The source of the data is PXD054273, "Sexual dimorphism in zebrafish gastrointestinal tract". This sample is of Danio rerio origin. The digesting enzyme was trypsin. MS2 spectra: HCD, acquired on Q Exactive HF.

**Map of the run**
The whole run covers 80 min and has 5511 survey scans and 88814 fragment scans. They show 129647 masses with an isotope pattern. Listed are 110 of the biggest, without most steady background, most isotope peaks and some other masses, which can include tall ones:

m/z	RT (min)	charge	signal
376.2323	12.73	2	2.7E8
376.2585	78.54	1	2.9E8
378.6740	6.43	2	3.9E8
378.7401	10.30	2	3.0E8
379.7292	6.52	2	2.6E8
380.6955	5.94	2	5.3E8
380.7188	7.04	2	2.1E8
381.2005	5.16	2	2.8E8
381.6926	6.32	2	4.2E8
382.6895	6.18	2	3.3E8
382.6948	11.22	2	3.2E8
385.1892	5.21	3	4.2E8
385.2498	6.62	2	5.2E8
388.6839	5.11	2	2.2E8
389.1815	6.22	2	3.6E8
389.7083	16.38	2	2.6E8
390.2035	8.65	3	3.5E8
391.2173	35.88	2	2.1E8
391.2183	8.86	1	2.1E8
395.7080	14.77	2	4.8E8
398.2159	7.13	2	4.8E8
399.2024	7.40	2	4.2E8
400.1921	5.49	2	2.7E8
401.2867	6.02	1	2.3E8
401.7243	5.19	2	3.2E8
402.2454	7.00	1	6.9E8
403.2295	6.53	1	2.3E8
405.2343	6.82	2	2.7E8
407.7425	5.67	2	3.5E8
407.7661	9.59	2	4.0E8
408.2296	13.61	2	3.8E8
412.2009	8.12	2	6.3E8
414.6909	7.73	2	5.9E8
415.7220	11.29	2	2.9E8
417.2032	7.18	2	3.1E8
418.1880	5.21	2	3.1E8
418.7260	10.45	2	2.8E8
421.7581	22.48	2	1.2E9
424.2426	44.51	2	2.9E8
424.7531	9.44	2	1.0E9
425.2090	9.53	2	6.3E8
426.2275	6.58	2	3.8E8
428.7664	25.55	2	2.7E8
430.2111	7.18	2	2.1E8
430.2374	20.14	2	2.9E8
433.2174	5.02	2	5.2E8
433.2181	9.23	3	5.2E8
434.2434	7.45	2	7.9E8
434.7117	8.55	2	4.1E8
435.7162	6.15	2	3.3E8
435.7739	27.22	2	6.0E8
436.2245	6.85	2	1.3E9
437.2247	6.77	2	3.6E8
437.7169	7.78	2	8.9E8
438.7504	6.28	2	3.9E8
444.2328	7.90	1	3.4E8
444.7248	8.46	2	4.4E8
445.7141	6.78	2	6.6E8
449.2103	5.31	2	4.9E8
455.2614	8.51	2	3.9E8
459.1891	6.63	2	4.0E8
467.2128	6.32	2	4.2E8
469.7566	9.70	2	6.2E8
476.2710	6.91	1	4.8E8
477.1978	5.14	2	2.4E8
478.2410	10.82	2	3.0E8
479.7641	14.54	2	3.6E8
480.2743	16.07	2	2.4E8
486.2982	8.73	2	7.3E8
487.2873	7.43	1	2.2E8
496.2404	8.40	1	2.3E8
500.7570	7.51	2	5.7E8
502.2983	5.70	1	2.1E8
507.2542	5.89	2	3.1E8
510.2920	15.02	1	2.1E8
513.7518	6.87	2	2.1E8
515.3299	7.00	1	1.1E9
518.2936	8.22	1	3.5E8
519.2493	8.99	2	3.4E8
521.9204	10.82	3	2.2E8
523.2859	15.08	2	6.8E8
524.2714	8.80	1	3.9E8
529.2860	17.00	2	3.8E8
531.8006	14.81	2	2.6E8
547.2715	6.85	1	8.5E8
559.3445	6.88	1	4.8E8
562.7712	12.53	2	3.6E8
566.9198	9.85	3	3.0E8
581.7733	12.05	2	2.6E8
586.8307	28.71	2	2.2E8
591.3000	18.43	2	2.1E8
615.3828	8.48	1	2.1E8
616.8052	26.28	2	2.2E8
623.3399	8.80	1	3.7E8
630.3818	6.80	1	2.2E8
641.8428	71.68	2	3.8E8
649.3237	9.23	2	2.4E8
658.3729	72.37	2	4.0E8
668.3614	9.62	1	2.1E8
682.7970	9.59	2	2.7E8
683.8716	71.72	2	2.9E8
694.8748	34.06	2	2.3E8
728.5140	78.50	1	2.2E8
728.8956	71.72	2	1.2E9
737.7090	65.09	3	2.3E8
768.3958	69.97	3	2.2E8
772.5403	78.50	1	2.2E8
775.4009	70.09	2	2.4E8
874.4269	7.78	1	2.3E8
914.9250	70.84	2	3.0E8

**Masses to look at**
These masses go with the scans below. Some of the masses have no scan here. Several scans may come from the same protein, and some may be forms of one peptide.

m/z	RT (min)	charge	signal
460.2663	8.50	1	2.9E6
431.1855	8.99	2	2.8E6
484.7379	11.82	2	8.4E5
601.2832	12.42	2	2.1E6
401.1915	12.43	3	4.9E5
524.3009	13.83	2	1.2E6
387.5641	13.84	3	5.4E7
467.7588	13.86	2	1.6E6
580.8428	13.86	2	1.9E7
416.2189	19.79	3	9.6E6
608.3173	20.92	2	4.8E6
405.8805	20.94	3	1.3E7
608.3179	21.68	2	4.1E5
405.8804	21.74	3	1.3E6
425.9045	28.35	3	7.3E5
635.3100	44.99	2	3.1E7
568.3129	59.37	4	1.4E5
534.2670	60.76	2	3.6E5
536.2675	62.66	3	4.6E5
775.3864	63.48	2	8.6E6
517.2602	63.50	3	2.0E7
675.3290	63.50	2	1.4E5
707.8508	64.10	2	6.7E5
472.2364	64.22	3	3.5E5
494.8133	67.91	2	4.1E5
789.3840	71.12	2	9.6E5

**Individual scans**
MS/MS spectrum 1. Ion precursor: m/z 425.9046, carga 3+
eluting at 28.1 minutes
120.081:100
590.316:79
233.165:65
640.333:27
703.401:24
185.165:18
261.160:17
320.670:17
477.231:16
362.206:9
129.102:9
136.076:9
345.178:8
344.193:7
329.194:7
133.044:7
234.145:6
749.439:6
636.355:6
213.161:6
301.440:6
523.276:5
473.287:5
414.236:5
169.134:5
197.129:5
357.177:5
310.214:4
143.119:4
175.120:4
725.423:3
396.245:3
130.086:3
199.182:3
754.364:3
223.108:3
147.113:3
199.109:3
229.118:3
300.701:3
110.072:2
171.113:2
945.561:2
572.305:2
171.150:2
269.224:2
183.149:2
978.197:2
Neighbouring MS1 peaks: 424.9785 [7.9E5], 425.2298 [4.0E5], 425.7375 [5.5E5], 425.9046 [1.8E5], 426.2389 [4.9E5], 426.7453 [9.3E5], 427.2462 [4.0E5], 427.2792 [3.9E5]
Assignments:
110.072	imm(H)
133.044	imm(C(cam))
143.119	a2
171.113	b2
175.120	y1
329.194	y3
473.287	y8^2+
523.276	y4
636.355	y5
749.439	y6
945.561	y8
Call: LGC[+57.0215]PVIIH[+57.0215]PGR (0.40)
Protein: N-acetyltaurine hydrolase (pter, Q0P3Z2), if the peptide is right

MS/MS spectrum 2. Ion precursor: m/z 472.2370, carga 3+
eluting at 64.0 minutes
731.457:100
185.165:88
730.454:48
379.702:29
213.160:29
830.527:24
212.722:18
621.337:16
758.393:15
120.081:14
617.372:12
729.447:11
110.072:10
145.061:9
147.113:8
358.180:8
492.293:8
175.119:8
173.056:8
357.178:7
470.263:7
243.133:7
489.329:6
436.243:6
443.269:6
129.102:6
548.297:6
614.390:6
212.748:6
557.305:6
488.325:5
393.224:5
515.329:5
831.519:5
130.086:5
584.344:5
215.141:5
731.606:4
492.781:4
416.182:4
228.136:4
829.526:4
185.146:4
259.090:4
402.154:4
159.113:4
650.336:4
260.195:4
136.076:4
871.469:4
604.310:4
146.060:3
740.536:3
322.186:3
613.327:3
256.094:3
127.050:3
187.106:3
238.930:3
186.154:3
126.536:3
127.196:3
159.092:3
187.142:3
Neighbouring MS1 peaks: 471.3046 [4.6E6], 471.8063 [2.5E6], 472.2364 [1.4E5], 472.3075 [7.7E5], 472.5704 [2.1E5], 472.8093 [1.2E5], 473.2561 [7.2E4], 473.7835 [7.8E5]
Assignments:
110.072	imm(H)
120.081	imm(F)
145.061	a2
173.056	b2
175.119	y1
322.186	y2
379.702	y6^2+
393.224	y3
436.243	y7^2+
492.293	y4
492.781	y8^2+
548.297	y9-H2O^2+
557.305	y9^2+
604.310	y5-NH3
621.337	y5
650.336	y11^2+
758.393	y6
871.469	y7
Call: DGEELLHEVAFR (0.99)
Protein: ADP-ribosylarginine hydrolase (adprh, Q6DBR3)

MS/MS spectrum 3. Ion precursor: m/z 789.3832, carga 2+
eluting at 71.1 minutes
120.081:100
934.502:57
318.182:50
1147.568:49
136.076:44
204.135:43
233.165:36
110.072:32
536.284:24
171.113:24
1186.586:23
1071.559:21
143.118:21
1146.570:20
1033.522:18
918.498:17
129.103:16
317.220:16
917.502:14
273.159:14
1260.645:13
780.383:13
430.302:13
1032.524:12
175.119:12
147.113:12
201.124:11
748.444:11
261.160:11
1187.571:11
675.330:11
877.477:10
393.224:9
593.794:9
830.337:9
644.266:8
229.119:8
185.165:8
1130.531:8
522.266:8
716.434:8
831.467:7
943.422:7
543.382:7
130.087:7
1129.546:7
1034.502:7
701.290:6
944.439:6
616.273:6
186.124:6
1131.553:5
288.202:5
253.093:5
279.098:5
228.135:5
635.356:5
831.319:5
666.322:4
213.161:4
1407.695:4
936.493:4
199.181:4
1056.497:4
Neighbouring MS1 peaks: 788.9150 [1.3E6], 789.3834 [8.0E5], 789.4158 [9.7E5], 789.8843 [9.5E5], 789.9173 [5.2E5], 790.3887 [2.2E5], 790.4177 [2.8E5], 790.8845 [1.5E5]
Assignments:
110.072	imm(H)
120.081	imm(F)
136.076	imm(Y)
175.119	y1
201.124	a2
229.119	b2
253.093	internal DH
279.098	internal YD
393.224	y3
522.266	y4
536.284	y9^2+
593.794	y10^2+
616.273	a5
635.356	y5
644.266	b5
666.322	y11-H2O^2+
675.330	y11^2+
701.290	b6
748.444	y6
780.383	precursor-H2O^2+
830.337	b7
877.477	y7
934.502	y8
943.422	b8
1056.497	b9
1071.559	y9
1186.586	y10
Call: S[+27.9949]IYDHGELLEFAR (0.50); alternatively [+27.9949]-SIYDHGELLEFAR (0.35)
Protein: N-acetyltaurine hydrolase (pter, Q0P3Z2)

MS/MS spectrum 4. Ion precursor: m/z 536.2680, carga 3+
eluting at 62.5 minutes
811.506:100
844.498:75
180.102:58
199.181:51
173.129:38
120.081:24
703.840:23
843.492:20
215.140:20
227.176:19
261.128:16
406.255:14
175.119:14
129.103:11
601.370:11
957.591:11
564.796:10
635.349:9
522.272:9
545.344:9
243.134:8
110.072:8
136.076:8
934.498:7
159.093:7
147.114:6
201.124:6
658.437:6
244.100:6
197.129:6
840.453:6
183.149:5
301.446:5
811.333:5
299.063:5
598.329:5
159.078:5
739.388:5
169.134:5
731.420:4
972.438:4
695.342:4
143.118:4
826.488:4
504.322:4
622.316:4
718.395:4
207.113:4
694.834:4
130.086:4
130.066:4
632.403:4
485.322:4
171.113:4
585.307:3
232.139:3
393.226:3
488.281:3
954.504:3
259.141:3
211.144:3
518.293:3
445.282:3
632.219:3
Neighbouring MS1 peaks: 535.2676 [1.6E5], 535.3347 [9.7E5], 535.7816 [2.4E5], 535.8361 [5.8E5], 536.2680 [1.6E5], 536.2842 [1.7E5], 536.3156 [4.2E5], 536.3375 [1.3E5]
Assignments:
110.072	imm(H)
120.081	imm(F)
136.076	imm(Y)
173.129	a2
175.119	y1
201.124	b2
393.226	y3
522.272	y4
564.796	y9^2+
622.316	y10^2+
635.349	y5
694.834	y11-H2O^2+
695.342	y11-H2O^2+ isotope
703.840	y11^2+
731.420	y6-NH3
934.498	y8
972.438	b8
Call: SIYDH[+57.0215]GELLEFAR (0.60); alternatively SIYDHGE[+57.0215]LLEFAR (0.10)
Protein: N-acetyltaurine hydrolase (pter, Q0P3Z2), if the peptide is right

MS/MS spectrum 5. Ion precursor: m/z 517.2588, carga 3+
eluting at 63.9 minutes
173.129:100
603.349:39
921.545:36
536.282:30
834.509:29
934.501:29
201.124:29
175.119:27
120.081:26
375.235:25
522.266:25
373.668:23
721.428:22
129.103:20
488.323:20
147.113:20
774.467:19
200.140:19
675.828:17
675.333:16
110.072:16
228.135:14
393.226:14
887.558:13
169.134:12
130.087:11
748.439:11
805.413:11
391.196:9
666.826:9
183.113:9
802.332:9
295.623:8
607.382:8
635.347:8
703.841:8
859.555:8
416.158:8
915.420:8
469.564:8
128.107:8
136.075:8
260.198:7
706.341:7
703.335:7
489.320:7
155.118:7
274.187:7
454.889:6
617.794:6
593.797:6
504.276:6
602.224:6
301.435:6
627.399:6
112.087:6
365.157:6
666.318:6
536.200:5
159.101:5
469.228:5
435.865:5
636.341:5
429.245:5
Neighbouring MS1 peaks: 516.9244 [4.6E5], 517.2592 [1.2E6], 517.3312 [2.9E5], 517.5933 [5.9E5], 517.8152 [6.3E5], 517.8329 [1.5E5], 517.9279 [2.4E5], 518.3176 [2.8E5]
Assignments:
110.072	imm(H)
112.087	imm(R-NH3)
120.081	imm(F)
136.075	imm(Y)
173.129	a2
175.119	y1
183.113	b2-H2O
201.124	b2
393.226	y3
416.158	internal YDH
522.266	y4
536.282	y9^2+
593.797	y10^2+
635.347	y5
666.318	y11-H2O^2+
666.826	y11-NH3^2+
675.333	y11^2+
748.439	y6
802.332	b7
915.420	b8
934.501	y8
Call: SIYDHGELLEFAR (0.99)
Protein: N-acetyltaurine hydrolase (pter, Q0P3Z2)

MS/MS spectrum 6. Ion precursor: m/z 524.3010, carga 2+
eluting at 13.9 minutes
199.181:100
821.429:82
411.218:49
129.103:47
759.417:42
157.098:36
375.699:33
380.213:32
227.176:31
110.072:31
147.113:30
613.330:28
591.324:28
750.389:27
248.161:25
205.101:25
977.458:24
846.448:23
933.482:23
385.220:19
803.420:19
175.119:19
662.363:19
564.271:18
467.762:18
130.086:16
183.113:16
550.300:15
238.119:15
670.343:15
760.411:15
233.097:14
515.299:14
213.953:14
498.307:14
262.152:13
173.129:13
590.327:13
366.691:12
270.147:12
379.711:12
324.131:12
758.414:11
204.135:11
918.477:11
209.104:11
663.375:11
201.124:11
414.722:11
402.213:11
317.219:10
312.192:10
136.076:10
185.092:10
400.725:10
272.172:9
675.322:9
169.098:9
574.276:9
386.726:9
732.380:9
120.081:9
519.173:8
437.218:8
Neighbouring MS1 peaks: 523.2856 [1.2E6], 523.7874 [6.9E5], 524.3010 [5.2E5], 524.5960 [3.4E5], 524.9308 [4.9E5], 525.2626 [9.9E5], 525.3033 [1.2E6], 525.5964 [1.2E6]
Assignments:
110.072	imm(H)
129.103	y1-H2O
130.086	y1-NH3
147.113	y1
199.181	a2
209.104	internal AH
227.176	b2
248.161	y2
324.131	internal AHD
366.691	y6-H2O^2+
375.699	y6^2+
385.220	y3
400.725	b7^2+
402.213	y7-H2O^2+
411.218	y7^2+
437.218	internal IAHD
467.762	y8^2+
498.307	y4
515.299	precursor-H2O^2+
550.300	b5
613.330	y5
732.380	y6-H2O
750.389	y6
803.420	y7-H2O
821.429	y7
Call: LIAHDIHTK (0.99)
Protein: N-acetyltaurine hydrolase (pter, Q0P3Z2)

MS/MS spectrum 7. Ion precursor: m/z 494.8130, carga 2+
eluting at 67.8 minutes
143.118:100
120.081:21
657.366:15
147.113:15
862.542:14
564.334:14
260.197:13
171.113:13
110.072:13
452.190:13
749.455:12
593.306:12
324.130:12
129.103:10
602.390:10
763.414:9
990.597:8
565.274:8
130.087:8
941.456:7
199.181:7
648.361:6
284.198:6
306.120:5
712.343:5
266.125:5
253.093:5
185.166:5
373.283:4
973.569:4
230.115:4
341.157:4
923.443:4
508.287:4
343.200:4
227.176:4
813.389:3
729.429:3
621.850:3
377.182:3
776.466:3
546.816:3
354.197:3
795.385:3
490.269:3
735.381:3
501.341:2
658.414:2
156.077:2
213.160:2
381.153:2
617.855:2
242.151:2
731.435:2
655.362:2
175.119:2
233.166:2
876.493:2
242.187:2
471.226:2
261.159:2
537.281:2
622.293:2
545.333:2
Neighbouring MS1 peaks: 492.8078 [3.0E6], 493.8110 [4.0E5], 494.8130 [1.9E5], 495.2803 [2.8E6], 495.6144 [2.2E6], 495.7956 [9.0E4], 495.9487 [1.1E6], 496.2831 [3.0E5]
Assignments:
120.081	imm(F)
129.103	y1-H2O
130.087	y1-NH3
147.113	y1
185.166	a2
213.160	b2
261.159	y2
284.198	b3
776.466	y7
Call: VLAFLALNK (0.90)
Protein: NOC2-like nucleolar-associated transcriptional repressor (noc2l, F1QFC4)
Another precursor seems to contribute: GIADHQLFTQILK, 3+, precursor 495.28. Ions: b2 171.113, b3 242.151, y2 260.197, y3 373.283, y4 501.341, y5 602.390, b6 622.293, b7 735.381, y6 749.455, y7 862.542, y8 990.597

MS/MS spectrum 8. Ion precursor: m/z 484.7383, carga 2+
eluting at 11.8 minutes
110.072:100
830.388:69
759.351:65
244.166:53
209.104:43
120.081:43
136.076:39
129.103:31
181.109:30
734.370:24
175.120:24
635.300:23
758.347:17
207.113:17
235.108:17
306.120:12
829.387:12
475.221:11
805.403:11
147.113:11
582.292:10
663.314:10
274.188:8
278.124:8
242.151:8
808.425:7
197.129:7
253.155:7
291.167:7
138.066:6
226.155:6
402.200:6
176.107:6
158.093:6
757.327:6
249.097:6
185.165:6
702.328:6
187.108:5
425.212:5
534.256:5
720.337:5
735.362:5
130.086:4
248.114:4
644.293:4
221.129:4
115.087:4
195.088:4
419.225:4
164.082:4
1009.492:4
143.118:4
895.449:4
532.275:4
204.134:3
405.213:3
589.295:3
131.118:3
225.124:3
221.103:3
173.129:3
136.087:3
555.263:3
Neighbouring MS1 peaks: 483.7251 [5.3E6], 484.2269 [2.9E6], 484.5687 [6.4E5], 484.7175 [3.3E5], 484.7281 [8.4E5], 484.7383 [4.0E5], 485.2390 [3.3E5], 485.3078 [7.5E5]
Assignments:
136.076	imm(Y)
158.093	y1-NH3
175.120	y1
207.113	a2
235.108	b2
405.213	y3
534.256	y4
635.300	y5
734.370	y6
805.403	y7
Call: YAVTETER (0.99)
Protein: ADP-ribosylarginine hydrolase (adprh, Q6DBR3)

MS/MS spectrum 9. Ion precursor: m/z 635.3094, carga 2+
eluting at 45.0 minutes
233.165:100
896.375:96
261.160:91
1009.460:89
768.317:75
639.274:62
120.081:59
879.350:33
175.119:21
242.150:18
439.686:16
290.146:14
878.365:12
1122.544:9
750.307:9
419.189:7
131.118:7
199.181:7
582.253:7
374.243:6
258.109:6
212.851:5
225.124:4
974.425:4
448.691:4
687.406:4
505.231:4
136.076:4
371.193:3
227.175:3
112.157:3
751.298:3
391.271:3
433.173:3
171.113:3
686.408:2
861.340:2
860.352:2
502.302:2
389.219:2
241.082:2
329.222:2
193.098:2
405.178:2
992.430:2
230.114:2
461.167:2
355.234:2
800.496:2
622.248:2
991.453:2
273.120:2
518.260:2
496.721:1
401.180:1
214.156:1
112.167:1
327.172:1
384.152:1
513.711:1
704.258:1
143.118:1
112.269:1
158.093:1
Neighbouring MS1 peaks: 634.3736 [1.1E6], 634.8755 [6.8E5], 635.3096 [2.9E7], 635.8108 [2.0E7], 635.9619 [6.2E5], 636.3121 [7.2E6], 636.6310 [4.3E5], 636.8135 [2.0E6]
Assignments:
120.081	imm(F)
136.076	imm(Y)
158.093	y1-NH3
175.119	y1
199.181	internal LI-CO
214.156	internal IQ-CO
227.175	internal LI
230.114	internal QE-CO
233.165	a2
242.150	internal IQ
258.109	internal QE
261.160	b2
273.120	y2-NH3
290.146	y2
355.234	internal LIQ
371.193	internal IQE
374.243	b3
401.180	y3-H2O
419.189	y3
439.686	y7-H2O^2+
448.691	y7^2+
496.721	y8-NH3^2+
502.302	b4
505.231	y8^2+
582.253	y4
622.248	y5-NH3
639.274	y5
750.307	y6-H2O
768.317	y6
878.365	y7-H2O
879.350	y7-NH3
896.375	y7
991.453	y8-H2O
992.430	y8-NH3
1009.460	y8
1122.544	y9
Call: FLIQEGYEDR (0.99)
Protein: N-acetyltaurine hydrolase (pter, Q0P3Z2)

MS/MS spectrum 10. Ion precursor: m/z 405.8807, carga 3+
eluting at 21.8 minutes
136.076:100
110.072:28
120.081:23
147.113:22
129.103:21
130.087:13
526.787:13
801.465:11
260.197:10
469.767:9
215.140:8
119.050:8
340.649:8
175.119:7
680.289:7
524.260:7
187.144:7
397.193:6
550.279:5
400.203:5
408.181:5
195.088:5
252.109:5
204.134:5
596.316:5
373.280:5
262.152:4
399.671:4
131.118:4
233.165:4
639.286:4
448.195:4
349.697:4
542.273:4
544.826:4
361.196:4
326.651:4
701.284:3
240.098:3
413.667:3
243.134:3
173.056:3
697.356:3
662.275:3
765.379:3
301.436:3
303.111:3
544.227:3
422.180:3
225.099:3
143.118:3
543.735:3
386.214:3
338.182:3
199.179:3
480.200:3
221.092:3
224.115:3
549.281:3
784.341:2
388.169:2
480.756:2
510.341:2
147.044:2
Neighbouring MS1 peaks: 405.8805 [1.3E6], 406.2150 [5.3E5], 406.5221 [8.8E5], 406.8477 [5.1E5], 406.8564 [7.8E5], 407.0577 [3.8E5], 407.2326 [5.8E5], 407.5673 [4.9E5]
Assignments:
110.072	imm(H)
120.081	imm(F)
129.103	y1-H2O
130.087	y1-NH3
136.076	imm(Y)
147.113	y1
187.144	y3^2+
195.088	internal GH
221.092	b2
225.099	internal SH
252.109	internal GGH
260.197	y2
338.182	internal SHI
373.280	y3
400.203	precursor-NH3^3+
422.180	b8^2+
469.767	y8^2+
510.341	y4
526.787	y10^2+
801.465	y7
Call: YGGHGFSHILK (0.99)
Protein: N-acetyltaurine hydrolase (pter, Q0P3Z2)

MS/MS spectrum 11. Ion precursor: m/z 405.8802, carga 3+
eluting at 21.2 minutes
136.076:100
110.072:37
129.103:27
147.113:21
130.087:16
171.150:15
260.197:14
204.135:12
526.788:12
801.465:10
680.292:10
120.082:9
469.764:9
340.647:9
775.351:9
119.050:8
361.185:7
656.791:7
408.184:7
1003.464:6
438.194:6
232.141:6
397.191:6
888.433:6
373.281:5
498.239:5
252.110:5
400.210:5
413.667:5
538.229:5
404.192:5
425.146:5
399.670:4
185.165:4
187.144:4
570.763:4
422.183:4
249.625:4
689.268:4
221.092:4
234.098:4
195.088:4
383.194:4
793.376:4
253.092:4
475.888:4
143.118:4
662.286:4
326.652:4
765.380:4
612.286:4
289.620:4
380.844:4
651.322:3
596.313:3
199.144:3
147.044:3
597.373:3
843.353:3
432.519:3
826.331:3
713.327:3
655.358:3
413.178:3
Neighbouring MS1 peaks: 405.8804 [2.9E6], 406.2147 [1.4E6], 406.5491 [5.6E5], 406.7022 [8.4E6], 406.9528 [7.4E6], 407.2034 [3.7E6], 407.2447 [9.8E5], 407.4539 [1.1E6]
Same precursor as scan 10. Recurring here: scan 10's b8^2+, y1, y2, y3, y3^2+, y7, y8^2+ and y10^2+.
Assignments:
110.072	imm(H)
120.082	imm(F)
129.103	y1-H2O
130.087	y1-NH3
136.076	imm(Y)
147.113	y1
187.144	y3^2+
195.088	internal GH
221.092	b2
252.110	internal GGH
260.197	y2
373.281	y3
400.210	precursor-NH3^3+
413.178	b8-H2O^2+
422.183	b8^2+
469.764	y8^2+
526.788	y10^2+
597.373	y5
801.465	y7
843.353	b8
Call: YGGHGFSHILK (0.99)
Protein: N-acetyltaurine hydrolase (pter, Q0P3Z2)
Another precursor seems to contribute: VVLGDHDIYNHEGR, 4+, precursor 406.70. Ions: b2 199.144, y2 232.141, y3 361.185, y5 612.286, y6 775.351, y7 888.433, y8 1003.464

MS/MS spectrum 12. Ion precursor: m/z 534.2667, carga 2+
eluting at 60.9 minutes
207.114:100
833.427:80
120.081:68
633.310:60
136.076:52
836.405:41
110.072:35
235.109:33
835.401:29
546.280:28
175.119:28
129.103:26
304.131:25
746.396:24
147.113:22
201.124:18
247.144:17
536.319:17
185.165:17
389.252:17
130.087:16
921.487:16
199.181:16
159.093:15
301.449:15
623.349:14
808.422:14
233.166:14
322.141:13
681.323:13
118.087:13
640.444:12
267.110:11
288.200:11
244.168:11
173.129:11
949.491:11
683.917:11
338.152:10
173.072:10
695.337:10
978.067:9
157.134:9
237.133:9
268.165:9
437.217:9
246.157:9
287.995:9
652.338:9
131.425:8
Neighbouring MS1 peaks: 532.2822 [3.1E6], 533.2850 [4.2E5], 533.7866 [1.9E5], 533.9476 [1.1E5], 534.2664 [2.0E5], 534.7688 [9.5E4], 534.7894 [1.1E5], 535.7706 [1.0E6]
Assignments:
120.081	imm(F)
159.093	imm(W)
173.129	internal SL-CO
175.119	y1
201.124	internal SL
207.114	a2
235.109	b2
304.131	b3-H2O
322.141	b3
546.280	y5
633.310	y6
746.396	y7
833.427	y8
Call: SFSLSGWAGR (0.99)
Protein: ADP-ribosylarginine hydrolase (adprh, Q6DBR3)

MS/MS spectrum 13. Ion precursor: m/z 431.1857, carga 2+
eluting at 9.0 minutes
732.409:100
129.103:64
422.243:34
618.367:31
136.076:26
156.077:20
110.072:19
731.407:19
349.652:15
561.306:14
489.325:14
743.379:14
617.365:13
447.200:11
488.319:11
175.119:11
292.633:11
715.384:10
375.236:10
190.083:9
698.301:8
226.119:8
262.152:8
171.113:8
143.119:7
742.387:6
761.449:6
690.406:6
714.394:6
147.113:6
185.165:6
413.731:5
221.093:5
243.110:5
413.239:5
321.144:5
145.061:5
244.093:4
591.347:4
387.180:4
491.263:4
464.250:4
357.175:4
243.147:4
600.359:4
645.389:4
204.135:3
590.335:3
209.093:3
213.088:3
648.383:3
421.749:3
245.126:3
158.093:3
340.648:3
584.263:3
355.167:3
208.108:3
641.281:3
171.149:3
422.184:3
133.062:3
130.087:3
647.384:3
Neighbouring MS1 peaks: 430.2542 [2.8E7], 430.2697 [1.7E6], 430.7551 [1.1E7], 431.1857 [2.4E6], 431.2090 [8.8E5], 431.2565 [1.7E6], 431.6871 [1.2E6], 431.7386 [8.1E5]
Relative to scan 11, this peptide measures about 354.26 Da lighter. Shared peaks include scan 11's b2. Shifted by that mass, divided by the ion's charge: scan 11's y5 to 243.110 (y2 here), y7 to 447.200 (y4 here), y8^2+ to 292.633 (y5^2+ here), y10^2+ to 349.652 (y7^2+ here).
Assignments:
110.072	imm(H)
136.076	imm(Y)
156.077	y1
221.093	b2
243.110	y2
292.633	y5^2+
321.144	y6^2+
340.648	y7-H2O^2+
349.652	y7^2+
422.184	precursor-H2O^2+
447.200	y4
584.263	y5
641.281	y6
698.301	y7
Call: YGGHGFSH (0.99)
Protein: N-acetyltaurine hydrolase (pter, Q0P3Z2)

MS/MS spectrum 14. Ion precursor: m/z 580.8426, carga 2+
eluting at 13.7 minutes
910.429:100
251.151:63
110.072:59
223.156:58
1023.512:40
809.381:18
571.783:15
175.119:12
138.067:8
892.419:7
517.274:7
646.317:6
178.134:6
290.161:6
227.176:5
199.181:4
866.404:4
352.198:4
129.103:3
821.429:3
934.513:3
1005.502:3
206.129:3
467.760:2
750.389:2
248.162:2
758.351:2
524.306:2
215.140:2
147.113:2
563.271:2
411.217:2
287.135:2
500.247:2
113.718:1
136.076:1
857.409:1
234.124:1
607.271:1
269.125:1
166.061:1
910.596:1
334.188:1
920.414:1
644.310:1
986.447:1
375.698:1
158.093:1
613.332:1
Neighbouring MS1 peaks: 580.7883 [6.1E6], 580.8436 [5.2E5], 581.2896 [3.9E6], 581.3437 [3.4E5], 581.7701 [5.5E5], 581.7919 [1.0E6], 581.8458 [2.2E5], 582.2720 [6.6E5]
Against scan 6, the neutral mass is about 113.08 Da heavier. The two peak together, so the shorter may have broken off the longer in the ion source. Shared peaks include scan 6's y1, y2, y5, y6, y6^2+, y7, y7^2+ and y8^2+.
Assignments:
110.072	imm(H)
129.103	y1-H2O
147.113	y1
199.181	a2
227.176	b2
248.162	y2
375.698	y6^2+
411.217	y7^2+
467.760	y8^2+
524.306	y9^2+
613.332	y5
750.389	y6
821.429	y7
934.513	y8
Call: ILIAHDIHTK (0.99)
Protein: N-acetyltaurine hydrolase (pter, Q0P3Z2)
Another precursor seems to contribute: HLTYENVER, 2+, precursor 580.79. Ions: y1 175.119, b2 251.151, b3 352.198, y4 517.274, b5 644.310, y5 646.317, b6 758.351, y6 809.381, y7 910.429, y8 1023.512

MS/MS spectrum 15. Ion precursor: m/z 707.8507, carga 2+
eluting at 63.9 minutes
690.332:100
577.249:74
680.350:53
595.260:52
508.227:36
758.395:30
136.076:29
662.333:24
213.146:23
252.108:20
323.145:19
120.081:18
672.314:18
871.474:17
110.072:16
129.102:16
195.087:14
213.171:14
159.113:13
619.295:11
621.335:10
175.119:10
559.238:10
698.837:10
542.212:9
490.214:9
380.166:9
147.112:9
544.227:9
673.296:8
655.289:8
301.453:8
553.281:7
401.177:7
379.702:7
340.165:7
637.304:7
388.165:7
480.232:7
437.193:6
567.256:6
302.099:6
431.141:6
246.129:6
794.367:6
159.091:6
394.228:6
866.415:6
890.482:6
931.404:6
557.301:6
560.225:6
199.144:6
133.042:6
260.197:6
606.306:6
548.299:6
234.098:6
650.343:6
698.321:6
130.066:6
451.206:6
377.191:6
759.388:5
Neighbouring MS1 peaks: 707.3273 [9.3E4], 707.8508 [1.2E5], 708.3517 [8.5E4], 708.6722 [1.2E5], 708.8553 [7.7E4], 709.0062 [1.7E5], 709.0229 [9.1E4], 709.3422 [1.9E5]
Same neutral mass as scan 2, in a different charge state and at about the same time. The peaks in common include scan 2's y1, y5, y6, y6^2+, y7, y9^2+ and y11^2+.
Assignments:
110.072	imm(H)
120.081	imm(F)
175.119	y1
302.099	b3
379.702	y6^2+
431.141	b4
544.227	b5
548.299	y9-H2O^2+
557.301	y9^2+
621.335	y5
650.343	y11^2+
758.395	y6
794.367	b7
871.474	y7
Call: DGEELLHEVAFR (0.99)
Protein: ADP-ribosylarginine hydrolase (adprh, Q6DBR3)

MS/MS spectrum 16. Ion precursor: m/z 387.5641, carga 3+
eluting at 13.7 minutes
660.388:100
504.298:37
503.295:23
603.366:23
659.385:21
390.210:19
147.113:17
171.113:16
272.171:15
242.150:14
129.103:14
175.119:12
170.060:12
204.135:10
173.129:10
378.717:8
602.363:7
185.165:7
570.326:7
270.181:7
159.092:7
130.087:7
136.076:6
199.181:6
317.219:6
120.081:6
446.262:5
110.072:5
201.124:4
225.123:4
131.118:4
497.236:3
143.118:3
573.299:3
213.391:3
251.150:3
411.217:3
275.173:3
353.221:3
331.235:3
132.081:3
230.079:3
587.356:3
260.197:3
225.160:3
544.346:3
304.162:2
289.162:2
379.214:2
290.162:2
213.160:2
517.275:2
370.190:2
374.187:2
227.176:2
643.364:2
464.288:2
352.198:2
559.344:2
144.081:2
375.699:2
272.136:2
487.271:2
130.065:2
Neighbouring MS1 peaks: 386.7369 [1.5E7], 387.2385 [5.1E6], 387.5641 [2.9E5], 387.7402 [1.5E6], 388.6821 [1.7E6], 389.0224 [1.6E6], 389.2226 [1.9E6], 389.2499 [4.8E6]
Same neutral mass as scan 14, in a different charge state and at about the same time. Shared peaks include scan 14's b2, y1, y6^2+ and y7^2+.
Assignments:
110.072	imm(H)
129.103	y1-H2O
130.087	y1-NH3
147.113	y1
199.181	a2
227.176	b2
375.699	y6^2+
411.217	y7^2+
Call: ILIAHDIHTK (0.90)
Protein: N-acetyltaurine hydrolase (pter, Q0P3Z2)

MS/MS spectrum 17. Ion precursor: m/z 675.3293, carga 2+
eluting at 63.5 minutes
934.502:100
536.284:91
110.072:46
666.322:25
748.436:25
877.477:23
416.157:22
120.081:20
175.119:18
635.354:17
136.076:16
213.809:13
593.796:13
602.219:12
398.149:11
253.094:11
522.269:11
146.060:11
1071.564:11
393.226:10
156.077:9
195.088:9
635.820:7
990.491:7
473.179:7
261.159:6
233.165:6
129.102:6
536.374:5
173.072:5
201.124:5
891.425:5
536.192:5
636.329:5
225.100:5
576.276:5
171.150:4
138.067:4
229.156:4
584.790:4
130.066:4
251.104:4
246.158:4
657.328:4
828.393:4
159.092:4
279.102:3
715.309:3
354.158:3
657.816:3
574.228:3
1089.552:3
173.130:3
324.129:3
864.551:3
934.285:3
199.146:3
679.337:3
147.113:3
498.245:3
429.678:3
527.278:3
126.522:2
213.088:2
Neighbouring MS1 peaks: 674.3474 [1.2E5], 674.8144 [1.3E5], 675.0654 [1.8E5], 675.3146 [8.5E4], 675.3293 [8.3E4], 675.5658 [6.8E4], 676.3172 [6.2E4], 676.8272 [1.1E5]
Compared with scan 5, the neutral mass is about 200.11 Da lighter. The two peak together, so the shorter may have broken off the longer in the ion source. The peaks in common include that scan's y1, y3, y4, y5, y6, y8, y9^2+ and y10^2+. Moved by the same mass: scan 5's b7 to 602.219 (b5 here), b8 to 715.309 (b6 here).
Assignments:
110.072	imm(H)
120.081	imm(F)
136.076	imm(Y)
175.119	y1
195.088	internal HG
225.100	internal DH-CO
246.158	y2
251.104	a2
253.094	internal DH
279.102	b2
324.129	internal HGE
393.226	y3
398.149	b3-H2O
416.157	b3
473.179	b4
522.269	y4
527.278	y9-H2O^2+
536.284	y9^2+
574.228	a5
584.790	y10-H2O^2+
593.796	y10^2+
602.219	b5
635.354	y5
666.322	precursor-H2O^2+
715.309	b6
748.436	y6
828.393	b7
877.477	y7
934.502	y8
1071.564	y9
Call: YDHGELLEFAR (0.99)
Protein: N-acetyltaurine hydrolase (pter, Q0P3Z2)

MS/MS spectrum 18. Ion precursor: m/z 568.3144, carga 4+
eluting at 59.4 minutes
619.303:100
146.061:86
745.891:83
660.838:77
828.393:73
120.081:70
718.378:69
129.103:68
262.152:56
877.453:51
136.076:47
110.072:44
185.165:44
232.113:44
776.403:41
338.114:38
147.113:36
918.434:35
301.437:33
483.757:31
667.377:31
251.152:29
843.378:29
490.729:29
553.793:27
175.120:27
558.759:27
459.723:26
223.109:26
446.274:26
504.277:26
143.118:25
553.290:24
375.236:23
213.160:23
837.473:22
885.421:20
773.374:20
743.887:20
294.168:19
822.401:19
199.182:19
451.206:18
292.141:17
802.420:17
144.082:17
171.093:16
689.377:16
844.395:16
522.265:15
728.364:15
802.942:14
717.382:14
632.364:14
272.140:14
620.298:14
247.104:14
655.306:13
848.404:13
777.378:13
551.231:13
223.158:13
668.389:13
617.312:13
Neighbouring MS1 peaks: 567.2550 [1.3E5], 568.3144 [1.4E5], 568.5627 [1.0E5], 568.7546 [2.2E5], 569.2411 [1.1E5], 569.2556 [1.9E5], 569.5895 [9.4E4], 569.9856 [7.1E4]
Assignments:
136.076	imm(Y)
175.120	y1
553.290	y10^2+
553.793	y10^2+ isotope
617.312	y11^2+
660.838	y12^2+
667.377	b7
717.382	y13^2+
745.891	y14^2+
802.420	y15^2+
837.473	b9
Call: KPGPSSILGISQLRPGTEGGYR (0.90)
Protein: ADP-ribosylarginine hydrolase (adprh, Q6DBR3)

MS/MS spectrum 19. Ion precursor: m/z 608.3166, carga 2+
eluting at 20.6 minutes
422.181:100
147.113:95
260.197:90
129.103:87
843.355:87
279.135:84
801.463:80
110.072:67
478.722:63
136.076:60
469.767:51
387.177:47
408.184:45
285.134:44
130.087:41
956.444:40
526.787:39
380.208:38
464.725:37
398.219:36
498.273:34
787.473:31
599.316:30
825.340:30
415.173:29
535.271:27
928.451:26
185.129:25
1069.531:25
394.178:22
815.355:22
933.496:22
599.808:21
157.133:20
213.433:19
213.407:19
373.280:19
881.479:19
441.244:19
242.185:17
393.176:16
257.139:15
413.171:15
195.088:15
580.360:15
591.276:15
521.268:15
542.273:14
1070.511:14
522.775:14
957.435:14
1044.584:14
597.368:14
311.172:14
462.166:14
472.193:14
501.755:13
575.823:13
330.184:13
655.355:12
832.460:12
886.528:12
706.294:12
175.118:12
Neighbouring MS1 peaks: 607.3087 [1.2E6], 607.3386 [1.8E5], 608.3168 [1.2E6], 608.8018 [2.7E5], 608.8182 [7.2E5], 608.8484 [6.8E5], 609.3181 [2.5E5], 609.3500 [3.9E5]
Same neutral mass as scan 11, in a different charge state. Recurring here: that scan's b8^2+, y1, y2, y3, y5, y7, y8^2+ and y10^2+.
Assignments:
110.072	imm(H)
129.103	y1-H2O
130.087	y1-NH3
136.076	imm(Y)
147.113	y1
195.088	internal GH
242.185	y2-H2O
260.197	y2
373.280	y3
387.177	a4
413.171	b8-H2O^2+
415.173	b4
422.181	b8^2+
469.767	y8^2+
472.193	b5
478.722	b9^2+
498.273	y9^2+
526.787	y10^2+
535.271	b10^2+
597.368	y5
599.316	precursor-H2O^2+
599.808	precursor-NH3^2+
706.294	b7
801.463	y7
815.355	a8
825.340	b8-H2O
843.355	b8
956.444	b9
1069.531	b10
Call: YGGHGFSHILK (0.99)
Protein: N-acetyltaurine hydrolase (pter, Q0P3Z2)

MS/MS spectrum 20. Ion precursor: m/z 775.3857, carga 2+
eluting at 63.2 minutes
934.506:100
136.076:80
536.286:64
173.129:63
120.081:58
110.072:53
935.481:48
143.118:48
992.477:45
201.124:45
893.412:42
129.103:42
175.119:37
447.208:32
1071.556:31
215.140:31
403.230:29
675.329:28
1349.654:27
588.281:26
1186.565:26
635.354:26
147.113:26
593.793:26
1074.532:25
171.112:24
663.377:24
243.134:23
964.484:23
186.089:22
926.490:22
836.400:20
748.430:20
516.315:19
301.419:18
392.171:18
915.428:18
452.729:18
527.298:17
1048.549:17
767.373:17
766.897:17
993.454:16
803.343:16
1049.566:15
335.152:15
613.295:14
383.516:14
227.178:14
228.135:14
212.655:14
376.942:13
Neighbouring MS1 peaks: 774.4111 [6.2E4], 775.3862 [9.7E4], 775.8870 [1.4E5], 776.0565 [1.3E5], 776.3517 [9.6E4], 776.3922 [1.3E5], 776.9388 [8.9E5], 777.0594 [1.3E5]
Same neutral mass as scan 5, in a different charge state. The peaks in common include that scan's b8, y1, y5, y6, y8, y9^2+, y10^2+ and y11^2+.
Assignments:
110.072	imm(H)
120.081	imm(F)
136.076	imm(Y)
173.129	a2
175.119	y1
201.124	b2
215.140	internal EL-CO
227.178	internal LL
243.134	internal EL
536.286	y9^2+
593.793	y10^2+
635.354	y5
675.329	y11^2+
748.430	y6
915.428	b8
934.506	y8
1071.556	y9
1186.565	y10
1349.654	y11
Call: SIYDHGELLEFAR (0.99)
Protein: N-acetyltaurine hydrolase (pter, Q0P3Z2)

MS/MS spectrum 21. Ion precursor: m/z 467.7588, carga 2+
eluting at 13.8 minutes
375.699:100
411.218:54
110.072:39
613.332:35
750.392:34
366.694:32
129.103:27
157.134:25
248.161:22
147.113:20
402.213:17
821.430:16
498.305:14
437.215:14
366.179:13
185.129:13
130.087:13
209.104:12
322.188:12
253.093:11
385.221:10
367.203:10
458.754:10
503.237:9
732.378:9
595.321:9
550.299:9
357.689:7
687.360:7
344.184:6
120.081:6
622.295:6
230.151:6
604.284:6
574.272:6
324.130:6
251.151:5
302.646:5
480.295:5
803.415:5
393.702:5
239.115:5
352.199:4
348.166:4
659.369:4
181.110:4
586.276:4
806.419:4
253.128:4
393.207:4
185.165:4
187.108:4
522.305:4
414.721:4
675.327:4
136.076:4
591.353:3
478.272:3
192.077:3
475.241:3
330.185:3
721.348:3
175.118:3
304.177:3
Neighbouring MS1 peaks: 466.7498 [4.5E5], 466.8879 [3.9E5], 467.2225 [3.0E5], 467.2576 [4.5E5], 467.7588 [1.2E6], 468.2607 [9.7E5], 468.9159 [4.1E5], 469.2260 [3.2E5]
Against scan 6, this peptide measures about 113.08 Da lighter. The two peak together, so the shorter may have broken off the longer in the ion source. Shared peaks include scan 6's y2, y3, y4, y5, y6, y6^2+, y7 and y7^2+. Shifted by that mass, divided by the ion's charge: that scan's b5 to 437.215 (b4 here), b7^2+ to 344.184 (b6^2+ here).
Assignments:
110.072	imm(H)
129.103	y1-H2O
130.087	y1-NH3
147.113	y1
157.134	a2
181.110	internal AH-CO
185.129	b2
209.104	internal AH
230.151	y2-H2O
239.115	internal HT
248.161	y2
251.151	internal IH
253.093	internal HD
304.177	b3-H2O
322.188	b3
324.130	internal AHD
344.184	b6^2+
352.199	internal IHT
366.179	internal HDI
366.694	y6-H2O^2+
375.699	y6^2+
385.221	y3
402.213	y7-H2O^2+
411.218	y7^2+
437.215	b4
458.754	precursor-H2O^2+
480.295	y4-H2O
498.305	y4
503.237	internal HDIH
522.305	a5
550.299	b5
595.321	y5-H2O
613.332	y5
687.360	b6
732.378	y6-H2O
750.392	y6
803.415	y7-H2O
821.430	y7
Call: IAHDIHTK (0.99)
Protein: N-acetyltaurine hydrolase (pter, Q0P3Z2)

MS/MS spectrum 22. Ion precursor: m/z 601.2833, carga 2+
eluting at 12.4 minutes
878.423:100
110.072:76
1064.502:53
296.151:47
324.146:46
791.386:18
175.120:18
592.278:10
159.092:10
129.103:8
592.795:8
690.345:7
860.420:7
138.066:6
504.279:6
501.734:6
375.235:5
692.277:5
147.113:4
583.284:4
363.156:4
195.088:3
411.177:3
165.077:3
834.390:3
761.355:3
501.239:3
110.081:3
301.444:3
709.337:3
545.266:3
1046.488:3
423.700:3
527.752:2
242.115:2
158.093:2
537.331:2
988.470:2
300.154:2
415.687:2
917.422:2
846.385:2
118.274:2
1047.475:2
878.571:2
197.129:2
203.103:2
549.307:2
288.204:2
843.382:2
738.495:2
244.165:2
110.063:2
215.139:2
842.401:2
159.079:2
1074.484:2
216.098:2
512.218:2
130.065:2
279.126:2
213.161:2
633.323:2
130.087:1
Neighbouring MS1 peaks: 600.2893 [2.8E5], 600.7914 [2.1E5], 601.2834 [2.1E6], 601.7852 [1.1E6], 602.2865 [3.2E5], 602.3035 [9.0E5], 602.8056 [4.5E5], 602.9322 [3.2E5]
Assignments:
110.072	imm(H)
158.093	y1-NH3
159.092	imm(W)
175.120	y1
296.151	a2
324.146	b2
375.235	y3
411.177	b3
504.279	y4
592.278	precursor-H2O^2+
633.323	y5
690.345	y6
791.386	y7
860.420	y8-H2O
878.423	y8
1046.488	y9-H2O
1047.475	y9-NH3
1064.502	y9
Call: HWSTGEETVR (0.99)
Protein: NOC2-like nucleolar-associated transcriptional repressor (noc2l, F1QFC4)

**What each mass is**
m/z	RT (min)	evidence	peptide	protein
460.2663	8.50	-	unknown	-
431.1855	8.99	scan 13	YGGHGFSH	pter
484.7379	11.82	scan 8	YAVTETER	adprh
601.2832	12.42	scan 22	HWSTGEETVR	noc2l
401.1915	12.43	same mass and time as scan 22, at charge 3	HWSTGEETVR	noc2l
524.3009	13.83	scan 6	LIAHDIHTK	pter
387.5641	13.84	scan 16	ILIAHDIHTK	pter
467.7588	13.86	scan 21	IAHDIHTK	pter
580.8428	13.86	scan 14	ILIAHDIHTK	pter
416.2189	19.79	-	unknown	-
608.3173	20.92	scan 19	YGGHGFSHILK	pter
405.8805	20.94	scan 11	YGGHGFSHILK	pter
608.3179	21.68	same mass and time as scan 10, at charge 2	YGGHGFSHILK	pter
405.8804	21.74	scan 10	YGGHGFSHILK	pter
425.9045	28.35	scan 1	LGC[+57.0215]PVIIH[+57.0215]PGR (only a guess)	pter, if the peptide is right
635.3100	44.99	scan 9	FLIQEGYEDR	pter
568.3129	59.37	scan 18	KPGPSSILGISQLRPGTEGGYR	adprh
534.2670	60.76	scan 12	SFSLSGWAGR	adprh
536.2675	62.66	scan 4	SIYDH[+57.0215]GELLEFAR (uncertain)	pter, if the peptide is right
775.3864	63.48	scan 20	SIYDHGELLEFAR	pter
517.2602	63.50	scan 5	SIYDHGELLEFAR	pter
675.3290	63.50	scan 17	YDHGELLEFAR	pter
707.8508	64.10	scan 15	DGEELLHEVAFR	adprh
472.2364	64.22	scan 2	DGEELLHEVAFR	adprh
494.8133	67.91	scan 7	VLAFLALNK	noc2l
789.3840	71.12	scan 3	S[+27.9949]IYDHGELLEFAR (site uncertain)	pter

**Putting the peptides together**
- Scans 2, 8, 12, 15 and 18: 4 peptides of ADP-ribosylarginine hydrolase (adprh, Q6DBR3). These scans cover residues 78-89, 101-122, 215-222 and 264-273 of its 353 residues.
- Scans 3, 5, 6, 9, 10, 11, 13, 14, 16, 17, 19, 20 and 21: 8 peptides of N-acetyltaurine hydrolase (pter, Q0P3Z2). These scans cover residues 234-246, 283-302 and 308-318 of its 349 residues. Scans 1 and 4 may belong here too.
- Scans 7 and 22: 2 peptides of NOC2-like nucleolar-associated transcriptional repressor (noc2l, F1QFC4). These scans cover residues 299-317 of its 752 residues.